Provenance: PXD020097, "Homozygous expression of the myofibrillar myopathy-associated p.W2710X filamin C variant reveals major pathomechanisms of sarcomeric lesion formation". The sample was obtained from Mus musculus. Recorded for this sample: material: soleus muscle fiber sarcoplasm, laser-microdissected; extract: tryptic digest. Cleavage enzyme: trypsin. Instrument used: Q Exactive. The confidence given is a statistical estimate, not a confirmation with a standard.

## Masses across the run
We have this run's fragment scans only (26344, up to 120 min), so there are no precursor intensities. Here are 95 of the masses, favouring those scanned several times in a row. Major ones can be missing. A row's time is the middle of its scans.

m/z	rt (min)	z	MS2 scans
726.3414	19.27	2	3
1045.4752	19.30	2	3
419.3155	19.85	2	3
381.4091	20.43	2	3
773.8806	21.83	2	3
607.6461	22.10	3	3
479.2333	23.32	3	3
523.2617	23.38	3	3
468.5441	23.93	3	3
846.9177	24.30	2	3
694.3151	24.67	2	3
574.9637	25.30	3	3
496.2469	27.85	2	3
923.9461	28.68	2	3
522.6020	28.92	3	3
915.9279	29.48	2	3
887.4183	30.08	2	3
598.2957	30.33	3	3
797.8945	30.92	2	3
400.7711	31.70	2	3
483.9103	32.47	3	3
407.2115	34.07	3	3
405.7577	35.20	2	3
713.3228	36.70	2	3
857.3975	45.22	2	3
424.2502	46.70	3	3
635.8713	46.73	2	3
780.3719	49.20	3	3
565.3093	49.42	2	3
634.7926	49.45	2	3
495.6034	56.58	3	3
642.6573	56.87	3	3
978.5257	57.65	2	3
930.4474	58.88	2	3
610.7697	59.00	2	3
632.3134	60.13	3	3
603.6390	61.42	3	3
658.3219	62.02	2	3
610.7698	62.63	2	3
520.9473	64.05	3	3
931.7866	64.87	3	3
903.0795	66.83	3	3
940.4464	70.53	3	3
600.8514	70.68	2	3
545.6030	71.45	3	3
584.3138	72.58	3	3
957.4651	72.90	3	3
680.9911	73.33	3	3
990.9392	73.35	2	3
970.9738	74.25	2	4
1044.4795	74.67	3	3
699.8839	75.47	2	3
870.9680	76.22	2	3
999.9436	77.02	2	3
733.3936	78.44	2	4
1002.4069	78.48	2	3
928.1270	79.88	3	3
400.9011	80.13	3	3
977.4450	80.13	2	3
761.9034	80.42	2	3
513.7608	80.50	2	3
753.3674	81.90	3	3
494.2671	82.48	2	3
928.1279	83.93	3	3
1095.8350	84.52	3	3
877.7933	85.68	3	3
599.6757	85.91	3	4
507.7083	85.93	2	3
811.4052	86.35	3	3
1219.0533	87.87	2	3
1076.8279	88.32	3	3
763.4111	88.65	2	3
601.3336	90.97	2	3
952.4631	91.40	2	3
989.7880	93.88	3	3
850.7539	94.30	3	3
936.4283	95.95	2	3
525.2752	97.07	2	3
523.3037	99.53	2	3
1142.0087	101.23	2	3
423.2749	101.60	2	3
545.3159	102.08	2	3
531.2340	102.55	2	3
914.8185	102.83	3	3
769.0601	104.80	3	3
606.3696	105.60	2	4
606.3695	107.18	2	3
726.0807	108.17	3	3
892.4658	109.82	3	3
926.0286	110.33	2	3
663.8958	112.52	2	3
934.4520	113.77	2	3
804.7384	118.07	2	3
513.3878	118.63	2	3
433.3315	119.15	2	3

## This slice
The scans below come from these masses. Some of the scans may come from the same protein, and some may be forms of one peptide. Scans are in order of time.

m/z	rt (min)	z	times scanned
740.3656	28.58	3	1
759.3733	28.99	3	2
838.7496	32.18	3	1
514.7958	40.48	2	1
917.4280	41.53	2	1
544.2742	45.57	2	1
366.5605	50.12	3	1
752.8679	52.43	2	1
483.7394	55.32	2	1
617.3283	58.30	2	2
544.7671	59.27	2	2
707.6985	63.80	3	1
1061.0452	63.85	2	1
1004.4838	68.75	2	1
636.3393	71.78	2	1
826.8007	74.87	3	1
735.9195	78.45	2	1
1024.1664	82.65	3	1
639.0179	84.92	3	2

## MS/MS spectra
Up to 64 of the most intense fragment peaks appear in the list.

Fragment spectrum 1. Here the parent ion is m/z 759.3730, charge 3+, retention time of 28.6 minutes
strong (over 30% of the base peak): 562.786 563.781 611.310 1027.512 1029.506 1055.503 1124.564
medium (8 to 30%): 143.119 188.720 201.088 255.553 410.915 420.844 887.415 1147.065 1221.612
Best candidate: KEENEVSAPAPPPE[+57.0215]EPNKEK
Reliability: less likely, 10%
Also possible: KEENEVSAPAPPPEE[+57.0215]PNKEK [less likely, 10%]; KEENEVSAPAPPPEEPNK[+57.0215]EK [less likely, 10%]; KEENEVSAPAPPPEEPNKE[+57.0215]K [less likely, 10%]; something else [about even, 60%]
Protein: Myosin-binding protein C, slow-type (Mybpc1, Q6P6L5), if the peptide is right
Ions assigned (top candidate):
y10++	611.310
y9++	562.786
b10	1055.503
y9	1124.564
y8	1027.512
b8	887.415
y10	1221.612

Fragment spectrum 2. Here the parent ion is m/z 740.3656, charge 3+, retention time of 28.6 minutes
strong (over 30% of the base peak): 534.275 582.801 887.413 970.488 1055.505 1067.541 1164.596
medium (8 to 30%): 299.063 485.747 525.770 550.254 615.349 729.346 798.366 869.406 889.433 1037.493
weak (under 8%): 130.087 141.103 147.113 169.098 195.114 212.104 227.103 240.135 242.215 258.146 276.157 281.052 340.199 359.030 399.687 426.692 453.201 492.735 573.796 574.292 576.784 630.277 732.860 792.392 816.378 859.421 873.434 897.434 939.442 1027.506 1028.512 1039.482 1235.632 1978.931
Best candidate: KEENEVSAPAPPPEEPNKEK
Reliability: almost certain, 99%
Protein: Myosin-binding protein C, slow-type (Mybpc1, Q6P6L5)
Ions assigned:
y10++	582.801
y9	1067.541
b10	1055.505
y9++	534.275
y8	970.488
b8	887.413
y10	1164.596
y5	615.349
y8++	485.747
b10-H2O	1037.493
b6	729.346
b7-H2O	798.366
b8-H2O	869.406
int. PPPEE	550.254
y7	873.434
int. PP	195.114
b11++	576.784
a10 iso1	1028.512
b7	816.378
b5	630.277
y10-NH3++	574.292
b2-H2O	240.135
y10-H2O++	573.796
b2	258.146
y11	1235.632
b7-H2O++	399.687
int. PPEE	453.201
y1	147.113
a10	1027.506
int. AP-CO	141.103
a8	859.421
int. PNK	340.199
b9++	492.735
int. AP	169.098
int. PE	227.103
y2	276.157
int. PN	212.104
y1-NH3	130.087

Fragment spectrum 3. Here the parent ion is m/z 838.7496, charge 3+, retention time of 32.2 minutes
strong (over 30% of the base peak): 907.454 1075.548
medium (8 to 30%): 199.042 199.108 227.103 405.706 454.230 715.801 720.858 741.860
Best candidate: PEPTKKEENEVSAPAPPPEEPNK
Reliability: about even, 60%
Also possible: something else [about even, 40%]
Protein: Myosin-binding protein C, slow-type (Mybpc1, Q6P6L5), if the peptide is right
Ions assigned:
y8	907.454
y10	1075.548
y8++	454.230
a2	199.108
b2	227.103
y7++	405.706

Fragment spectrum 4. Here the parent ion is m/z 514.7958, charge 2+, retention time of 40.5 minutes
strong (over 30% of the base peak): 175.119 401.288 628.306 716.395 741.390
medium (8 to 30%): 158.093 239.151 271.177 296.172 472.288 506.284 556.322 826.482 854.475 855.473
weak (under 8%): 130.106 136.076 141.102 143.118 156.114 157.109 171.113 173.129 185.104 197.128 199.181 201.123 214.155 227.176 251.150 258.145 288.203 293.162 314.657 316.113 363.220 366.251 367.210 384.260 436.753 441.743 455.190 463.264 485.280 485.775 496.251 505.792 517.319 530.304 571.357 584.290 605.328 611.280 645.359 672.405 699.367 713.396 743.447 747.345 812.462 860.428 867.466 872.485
Best candidate: [+57.0215]-VRAEDLLR
Reliability: highly likely, 90%
Protein: Myosin-binding protein C, slow-type (Mybpc1, Q6P6L5)
Ions assigned:
b5	628.306
y3	401.288
y1	175.119
y6	716.395
b6	741.390
y7-NH3	855.473
b7	854.475
a7	826.482
y2-NH3	271.177
b2-NH3	296.172
y1-NH3	158.093
parent-NH3++	506.284
y5	645.359
y2	288.203
b5-NH3	611.280
a6	713.396
int. AED	316.113
y7++	436.753
b5++	314.657
parent-H2O++	505.792
int. LL-CO	199.181
b3-NH3	367.210
y6-NH3	699.367
b4-NH3	496.251
int. LL	227.176
y3-NH3	384.260
y1-H2O	157.109

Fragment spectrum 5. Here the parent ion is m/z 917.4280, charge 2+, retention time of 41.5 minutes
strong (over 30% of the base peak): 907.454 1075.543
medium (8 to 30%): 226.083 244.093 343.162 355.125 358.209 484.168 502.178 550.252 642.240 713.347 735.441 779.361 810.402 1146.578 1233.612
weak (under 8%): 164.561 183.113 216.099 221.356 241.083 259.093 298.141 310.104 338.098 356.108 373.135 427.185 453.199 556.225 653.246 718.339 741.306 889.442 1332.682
Best candidate: EENEVSAPAPPPEEPNK
Reliability: almost certain, 99%
Protein: Myosin-binding protein C, slow-type (Mybpc1, Q6P6L5)
Ions assigned:
y8	907.454
y10	1075.543
y7	810.402
y12	1233.612
int. EN	244.093
b3-H2O	355.125
int. PPPEE	550.252
b4-H2O	484.168
y11	1146.578
y6	713.347
y3	358.209
b4	502.178
int. EN-H2O	226.083
int. NEV	343.162
int. PPEE	453.199
y13	1332.682
y8-H2O	889.442
b7-H2O	741.306
b3	373.135
b3-NH3	356.108
b2-H2O	241.083
int. EN-CO	216.099
b2	259.093

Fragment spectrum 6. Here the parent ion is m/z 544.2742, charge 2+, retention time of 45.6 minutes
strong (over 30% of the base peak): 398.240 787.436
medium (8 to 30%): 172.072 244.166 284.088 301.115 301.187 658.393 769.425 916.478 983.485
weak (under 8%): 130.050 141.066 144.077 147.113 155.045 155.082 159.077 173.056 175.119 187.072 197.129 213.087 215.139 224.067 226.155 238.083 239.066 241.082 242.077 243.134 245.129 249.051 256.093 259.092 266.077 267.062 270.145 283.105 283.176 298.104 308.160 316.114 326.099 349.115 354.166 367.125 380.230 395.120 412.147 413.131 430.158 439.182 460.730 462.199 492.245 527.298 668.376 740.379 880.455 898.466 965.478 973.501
Best candidate: NGEEIFPGPK
Reliability: almost certain, 99%
Protein: Myosin-binding protein C, slow-type (Mybpc1, Q6P6L5)
Ions assigned:
y4	398.240
y7	787.436
y6	658.393
y2	244.166
y3	301.187
b2	172.072
b3	301.115
y7-H2O	769.425
b3-NH3	284.088
y8	916.478
y9	973.501
a2	144.077
y2-H2O	226.155
b2-NH3	155.045
int. GE	187.072
int. EE-H2O	241.082
y4-H2O	380.230
int. GE-CO	159.077
int. PG	155.082
y8-H2O	898.466
b4-NH3	413.131
b4	430.158
int. GEE	316.114
b4-H2O	412.147
b3-H2O	283.105
int. EE	259.092
y1	147.113
y3-H2O	283.176
int. EI-CO	215.139
int. GEE-H2O	298.104
int. EI	243.134
int. FP	245.129

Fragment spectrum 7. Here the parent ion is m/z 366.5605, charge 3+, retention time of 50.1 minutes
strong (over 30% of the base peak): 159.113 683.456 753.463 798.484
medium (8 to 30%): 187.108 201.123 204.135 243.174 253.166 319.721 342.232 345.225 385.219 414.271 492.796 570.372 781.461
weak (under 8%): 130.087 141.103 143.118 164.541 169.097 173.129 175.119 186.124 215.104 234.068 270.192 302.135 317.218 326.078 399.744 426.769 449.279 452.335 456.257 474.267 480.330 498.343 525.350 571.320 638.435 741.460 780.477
Best candidate: unidentified

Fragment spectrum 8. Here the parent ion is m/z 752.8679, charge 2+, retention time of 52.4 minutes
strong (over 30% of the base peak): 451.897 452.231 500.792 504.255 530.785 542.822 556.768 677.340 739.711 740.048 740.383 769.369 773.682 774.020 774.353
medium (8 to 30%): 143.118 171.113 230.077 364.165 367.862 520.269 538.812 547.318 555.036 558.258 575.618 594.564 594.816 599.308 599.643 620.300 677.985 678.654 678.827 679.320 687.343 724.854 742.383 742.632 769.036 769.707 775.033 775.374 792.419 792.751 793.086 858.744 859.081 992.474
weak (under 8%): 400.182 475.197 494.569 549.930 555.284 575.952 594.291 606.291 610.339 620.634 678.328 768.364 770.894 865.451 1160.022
Best candidate: AVNDLGTVEIEC[+57.0215]K[+57.0215]
Reliability: less likely, 30%
Also possible: AVNDLGTVEIE[+57.0215]C[+57.0215]K [less likely, 10%]; something else [about even, 60%]
Protein: Myosin-binding protein C, slow-type (Mybpc1, Q6P6L5), if the peptide is right
Ions assigned (top candidate):
y8	992.474
y2	364.165
a2	143.118
b2	171.113
b4	400.182
y3-H2O	475.197
y4	606.291

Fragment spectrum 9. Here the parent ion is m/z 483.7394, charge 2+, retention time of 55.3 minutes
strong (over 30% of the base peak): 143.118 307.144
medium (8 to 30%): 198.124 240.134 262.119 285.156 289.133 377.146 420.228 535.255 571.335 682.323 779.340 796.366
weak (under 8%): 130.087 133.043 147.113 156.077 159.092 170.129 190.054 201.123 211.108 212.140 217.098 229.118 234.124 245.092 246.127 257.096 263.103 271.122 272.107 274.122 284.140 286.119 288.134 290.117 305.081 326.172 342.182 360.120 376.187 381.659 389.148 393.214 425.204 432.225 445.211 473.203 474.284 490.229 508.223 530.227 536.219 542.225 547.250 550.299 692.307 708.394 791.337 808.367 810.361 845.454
Best candidate: [+57.0215]-LNFDLC[+57.0215]K
Reliability: highly likely, 90%
Protein: Myosin-binding protein C, slow-type (Mybpc1, Q6P6L5)
Ions assigned:
a1	143.118
y2	307.144
y3	420.228
y5	682.323
y6	796.366
y4	535.255
y6-NH3	779.340
int. NFD	377.146
y2-H2O	289.133
int. NF	262.119
b2	285.156
int. LC[+57.0215]	274.122
immonium C(cam)	133.043
y1	147.113
int. DL-CO	201.123
y2-NH3	290.117
int. FD	263.103
y1-NH3	130.087
int. NFDL	490.229
int. DL	229.118
int. NF-CO	234.124
int. FDL	376.187
int. DLC[+57.0215]	389.148
b4-NH3	530.227
b3	432.225
b4	547.250
int. FDLC[+57.0215]	536.219
int. LC[+57.0215]-CO	246.127

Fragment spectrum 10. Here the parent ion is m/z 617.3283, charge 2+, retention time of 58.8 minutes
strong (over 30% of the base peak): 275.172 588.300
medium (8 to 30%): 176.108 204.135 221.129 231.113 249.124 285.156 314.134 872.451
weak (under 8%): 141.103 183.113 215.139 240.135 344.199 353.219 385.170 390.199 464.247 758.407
Best candidate: none found

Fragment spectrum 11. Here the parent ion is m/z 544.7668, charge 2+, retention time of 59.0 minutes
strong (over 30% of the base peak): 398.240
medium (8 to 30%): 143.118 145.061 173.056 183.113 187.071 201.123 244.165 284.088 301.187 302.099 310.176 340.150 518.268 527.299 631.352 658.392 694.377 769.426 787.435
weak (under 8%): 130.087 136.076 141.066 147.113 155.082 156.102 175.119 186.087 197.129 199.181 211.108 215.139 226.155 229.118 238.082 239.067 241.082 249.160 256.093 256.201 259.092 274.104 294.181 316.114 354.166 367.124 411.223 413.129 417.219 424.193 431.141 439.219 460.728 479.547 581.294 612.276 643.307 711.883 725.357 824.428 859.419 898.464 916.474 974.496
Relative to scan 6, this peptide measures about 0.99 Da heavier. Shared peaks include scan 6's y1, y2, y3, y4, y6, y7 and y8. Moved by the same mass: that scan's b2 to 173.056, b3 to 302.099, b4 to 431.141.
Best candidate: N[+0.9840]GEEIFPGPK
Reliability: almost certain, 98%
Protein: Myosin-binding protein C, slow-type (Mybpc1, Q6P6L5)
Ions assigned:
y4	398.240
y6	658.392
y3	301.187
y7	787.435
y2	244.165
b3	302.099
y7-H2O	769.426
a2	145.061
b2	173.056
int. GE	187.071
b3-H2O	284.088
y8	916.474
int. EE	259.092
b4	431.141
y2-H2O	226.155
int. EE-H2O	241.082
b4-H2O	413.129
int. PG	155.082
int. GEE	316.114
y8-H2O	898.464
y1	147.113
y1-NH3	130.087
a3	274.104

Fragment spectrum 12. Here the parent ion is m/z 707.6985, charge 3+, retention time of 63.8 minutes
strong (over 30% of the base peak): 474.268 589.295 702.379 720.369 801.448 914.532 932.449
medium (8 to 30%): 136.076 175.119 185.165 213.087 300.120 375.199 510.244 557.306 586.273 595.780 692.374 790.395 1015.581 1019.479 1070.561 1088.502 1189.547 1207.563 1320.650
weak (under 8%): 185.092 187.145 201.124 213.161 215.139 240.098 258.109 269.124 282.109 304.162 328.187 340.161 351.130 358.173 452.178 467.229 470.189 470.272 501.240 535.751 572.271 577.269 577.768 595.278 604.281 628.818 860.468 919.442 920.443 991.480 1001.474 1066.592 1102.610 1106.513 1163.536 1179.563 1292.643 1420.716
Best candidate: IRAESYPDSSTLVIDVAER
Reliability: almost certain, 99%
Protein: Myosin-binding protein C, slow-type (Mybpc1, Q6P6L5)
Ions assigned:
y6	702.379
y7	801.448
b6	720.369
y4	474.268
y5	589.295
y8	914.532
b8	932.449
b11-H2O	1189.547
int. PD	213.087
b11	1207.563
a6	692.374
y1	175.119
int. PDS	300.120
b9	1019.479
y9	1015.581
b5	557.306
b12	1320.650
b10-H2O	1088.502
y3	375.199
b11-H2O++ iso1	595.780
b9++	510.244
immonium Y	136.076
int. LV-CO	185.165
b11-H2O++	595.278
b9-H2O	1001.474
int. PDS-H2O	282.109
b10	1106.513
int. VID	328.187
y3-NH3	358.173
int. TL-CO	187.145
a12	1292.643
y2	304.162
b4	470.272
a11	1179.563
b9-H2O++	501.240
y10	1102.610
y5-NH3	572.271
int. TL	215.139
b11++	604.281
int. LV	213.161
a9	991.480
int. PD-CO	185.092

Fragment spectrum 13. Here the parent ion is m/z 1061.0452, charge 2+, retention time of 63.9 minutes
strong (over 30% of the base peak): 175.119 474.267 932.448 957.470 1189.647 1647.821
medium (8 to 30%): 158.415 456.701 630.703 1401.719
The same neutral mass as scan 12, in a different charge state and at about the same time. The peaks in common include scan 12's b8, y1 and y4.
Best candidate: IRAESYPDSSTLVIDVAER
Reliability: about even, 60%
Also possible: something else [about even, 40%]
Protein: Myosin-binding protein C, slow-type (Mybpc1, Q6P6L5), if the peptide is right
Ions assigned:
y11	1189.647
y4	474.267
b8	932.448
b15	1647.821
y1	175.119
y13	1401.719

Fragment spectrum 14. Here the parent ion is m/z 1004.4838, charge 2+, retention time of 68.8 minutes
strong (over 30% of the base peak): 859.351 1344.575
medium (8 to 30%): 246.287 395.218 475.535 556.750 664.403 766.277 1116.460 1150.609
Best candidate: RSGEGQEDAGELDFSGLLK
Reliability: about even, 60%
Also possible: something else [about even, 40%]
Protein: Myosin-binding protein C, slow-type (Mybpc1, Q6P6L5), if the peptide is right
Ions assigned:
b13	1344.575
b8	859.351
y6	664.403
b11	1116.460

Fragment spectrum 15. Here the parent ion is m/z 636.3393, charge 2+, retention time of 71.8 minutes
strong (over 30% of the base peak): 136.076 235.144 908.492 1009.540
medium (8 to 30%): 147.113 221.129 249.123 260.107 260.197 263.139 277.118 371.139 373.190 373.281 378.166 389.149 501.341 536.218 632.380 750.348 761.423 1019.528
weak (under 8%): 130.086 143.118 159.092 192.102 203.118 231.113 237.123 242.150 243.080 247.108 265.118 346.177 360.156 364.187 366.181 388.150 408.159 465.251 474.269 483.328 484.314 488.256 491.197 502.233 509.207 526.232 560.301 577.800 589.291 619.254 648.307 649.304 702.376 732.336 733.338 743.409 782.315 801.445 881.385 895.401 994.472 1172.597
Best candidate: VYTFEMQIIK
Reliability: almost certain, 99%
Protein: Myosin-binding protein C, slow-type (Mybpc1, Q6P6L5)
Ions assigned:
immonium Y	136.076
a2	235.144
y8	1009.540
y7	908.492
y6	761.423
b2	263.139
y5	632.380
int. TF-CO	221.129
int. TFE	378.166
int. EMQ	389.149
y3	373.281
int. MQ	260.107
int. FE	277.118
int. EMQ-H2O	371.139
int. TF	249.123
y1	147.113
y2	260.197
int. MQI	373.190
int. FEMQ	536.218
y4	501.341
y1-NH3	130.086
y9	1172.597
int. TFEM	509.207
int. YT-CO	237.123
b3-H2O	346.177
int. EMQI	502.233
y9-H2O++	577.800
b3	364.187
y4-NH3	484.314
int. YT	265.118
int. FEM	408.159
b8-H2O	994.472
int. QI	242.150
b7-H2O	881.385
int. TF-H2O	231.113
y6-H2O	743.409
int. TFE-H2O	360.156
y4-H2O	483.328
int. YT-H2O	247.108

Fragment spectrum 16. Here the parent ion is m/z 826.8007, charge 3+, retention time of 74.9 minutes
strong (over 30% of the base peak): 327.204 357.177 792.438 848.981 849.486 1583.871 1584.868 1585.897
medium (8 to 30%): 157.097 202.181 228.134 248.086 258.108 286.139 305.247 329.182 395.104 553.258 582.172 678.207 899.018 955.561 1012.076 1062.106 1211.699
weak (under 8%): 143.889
Best candidate: VGEAVNLVIPFQGKPRPELTWK
Reliability: highly likely, 90%
Protein: Myosin-binding protein C, slow-type (Mybpc1, Q6P6L5)
Ions assigned:
y13++	792.438
y13 iso1	1584.868
y14++ iso1	849.486
y13	1583.871
y14++	848.981
int. VNL	327.204
b4	357.177
int. GEA	258.108
y17++	1012.076
y10	1211.699
b2	157.097
a4	329.182
int. NL	228.134
b3	286.139
b6-NH3	553.258

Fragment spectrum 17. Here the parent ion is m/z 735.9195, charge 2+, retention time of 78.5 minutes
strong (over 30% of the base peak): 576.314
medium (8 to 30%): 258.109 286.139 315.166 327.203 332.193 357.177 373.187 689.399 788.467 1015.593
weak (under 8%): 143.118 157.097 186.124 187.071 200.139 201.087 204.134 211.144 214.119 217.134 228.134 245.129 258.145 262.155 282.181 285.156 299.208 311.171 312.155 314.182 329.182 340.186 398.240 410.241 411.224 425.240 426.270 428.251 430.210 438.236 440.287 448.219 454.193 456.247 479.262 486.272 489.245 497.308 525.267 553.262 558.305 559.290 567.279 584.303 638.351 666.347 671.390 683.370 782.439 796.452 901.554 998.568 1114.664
Relative to scan 16, the neutral mass is about 1007.56 Da lighter. The peaks in common include that scan's b2, b3 and b4. Moved by the same mass: scan 16's y13 to 576.314 (y5 here).
Best candidate: VGEAVNLVIPFQGK
Reliability: almost certain, 99%
Protein: Myosin-binding protein C, slow-type (Mybpc1, Q6P6L5)
Ions assigned:
y5	576.314
y6	689.399
int. GEA	258.109
b4	357.177
y9	1015.593
y7	788.467
int. PFQ	373.187
int. VNL	327.203
y3	332.193
b3	286.139
y3-NH3	315.166
b6-NH3	553.262
b2	157.097
y8	901.554
int. EA	201.087
y3-H2O	314.182
y4	479.262
int. PF	245.129
a5	428.251
a4	329.182
b7	683.370
b7-NH3	666.347
y2	204.134
int. GE	187.071
int. PFQG	430.210
int. PF-CO	217.134
int. NL	228.134
y10	1114.664
int. AVN	285.156
int. VN	214.119
y5-NH3	559.290
b8	782.439
int. NLVI	440.287
int. IP	211.144
b5	456.247
a3	258.145
y9-NH3	998.568
int. AVNL	398.240
int. VNLV	426.270
y2-H2O	186.124
int. NL-CO	200.139
b5-H2O	438.236
int. IPFQ	486.272

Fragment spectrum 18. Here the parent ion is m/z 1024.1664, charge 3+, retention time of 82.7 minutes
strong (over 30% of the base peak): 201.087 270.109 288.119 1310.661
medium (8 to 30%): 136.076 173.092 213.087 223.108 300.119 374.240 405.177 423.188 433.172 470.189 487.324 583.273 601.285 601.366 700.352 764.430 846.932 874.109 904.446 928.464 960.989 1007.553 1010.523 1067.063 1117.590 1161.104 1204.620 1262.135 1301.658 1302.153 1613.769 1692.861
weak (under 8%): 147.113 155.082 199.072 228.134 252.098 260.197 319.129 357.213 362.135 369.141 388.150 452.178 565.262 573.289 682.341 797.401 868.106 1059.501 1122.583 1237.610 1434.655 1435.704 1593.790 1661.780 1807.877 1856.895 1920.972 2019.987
Best candidate: AESYPDSSTLVIDVAERDDSGVYNINLK
Reliability: almost certain, 99%
Protein: Myosin-binding protein C, slow-type (Mybpc1, Q6P6L5)
Ions assigned:
y24++	1310.661
b3-H2O	270.109
b2	201.087
b3	288.119
a2	173.092
y22++	1204.620
y3	374.240
immonium Y	136.076
y9	1007.553
y18++	1010.523
y17++	960.989
y24-NH3++	1302.153
y25+++	928.464
int. PDS	300.119
y23++	1262.135
y20++	1117.590
y21++	1161.104
int. PD	213.087
y6	764.430
y16++	904.446
y19++	1067.063
b4-H2O	433.172
int. PDSSTL	601.285
y15	1692.861
y15++	846.932
y5	601.366
y4	487.324
y24-H2O++	1301.658
y16	1807.877
y26++	1435.704
y3-NH3	357.213
y2	260.197
y17	1920.972
y11	1237.610
y14	1593.790
y10	1122.583
y1	147.113
y14++	797.401
int. NI	228.134

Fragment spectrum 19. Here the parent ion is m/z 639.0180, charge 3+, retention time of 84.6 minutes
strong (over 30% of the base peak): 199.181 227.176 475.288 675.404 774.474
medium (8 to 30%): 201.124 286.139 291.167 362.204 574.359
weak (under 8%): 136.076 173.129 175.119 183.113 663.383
Best candidate: IILDGLDADNTVTVIAGSK
Reliability: highly likely, 90%
Protein: Myosin-binding protein C, slow-type (Mybpc1, Q6P6L5)
Ions assigned:
y7	675.404
a2	199.181
y5	475.288
y8	774.474
b2	227.176
y4	362.204
y6	574.359
int. LDG	286.139
int. TV	201.124
y3	291.167
int. TV-CO	173.129
int. TV-H2O	183.113

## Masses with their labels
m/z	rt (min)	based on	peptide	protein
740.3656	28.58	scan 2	KEENEVSAPAPPPEEPNKEK	Mybpc1
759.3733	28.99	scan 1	KEENEVSAPAPPPE[+57.0215]EPNKEK (only a guess)	Mybpc1, if the peptide is right
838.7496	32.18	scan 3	PEPTKKEENEVSAPAPPPEEPNK (uncertain)	Mybpc1, if the peptide is right
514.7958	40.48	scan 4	[+57.0215]-VRAEDLLR	Mybpc1
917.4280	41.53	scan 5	EENEVSAPAPPPEEPNK	Mybpc1
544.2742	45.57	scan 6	NGEEIFPGPK	Mybpc1
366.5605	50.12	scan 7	unassigned	-
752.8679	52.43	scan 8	AVNDLGTVEIEC[+57.0215]K[+57.0215] (only a guess)	Mybpc1, if the peptide is right
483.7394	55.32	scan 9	[+57.0215]-LNFDLC[+57.0215]K	Mybpc1
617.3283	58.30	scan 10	unassigned	-
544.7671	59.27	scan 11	N[+0.9840]GEEIFPGPK	Mybpc1
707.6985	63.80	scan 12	IRAESYPDSSTLVIDVAER	Mybpc1
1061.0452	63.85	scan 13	IRAESYPDSSTLVIDVAER (uncertain)	Mybpc1, if the peptide is right
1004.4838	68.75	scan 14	RSGEGQEDAGELDFSGLLK (uncertain)	Mybpc1, if the peptide is right
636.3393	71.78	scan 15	VYTFEMQIIK	Mybpc1
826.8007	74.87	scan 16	VGEAVNLVIPFQGKPRPELTWK	Mybpc1
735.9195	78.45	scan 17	VGEAVNLVIPFQGK	Mybpc1
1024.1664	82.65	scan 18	AESYPDSSTLVIDVAERDDSGVYNINLK	Mybpc1
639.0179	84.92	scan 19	IILDGLDADNTVTVIAGSK	Mybpc1

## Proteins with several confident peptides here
- Scans 2, 4, 5, 6, 9, 11, 12, 15, 16, 17, 18 and 19: 11 peptides of Myosin-binding protein C, slow-type (Mybpc1, Q6P6L5). These scans cover residues 7-26, 82-89, 123-132, 378-387, 525-543, 574-603, 670-676 and 836-857 of its 1124 residues. Scans 1, 3, 8, 13 and 14 may belong here too.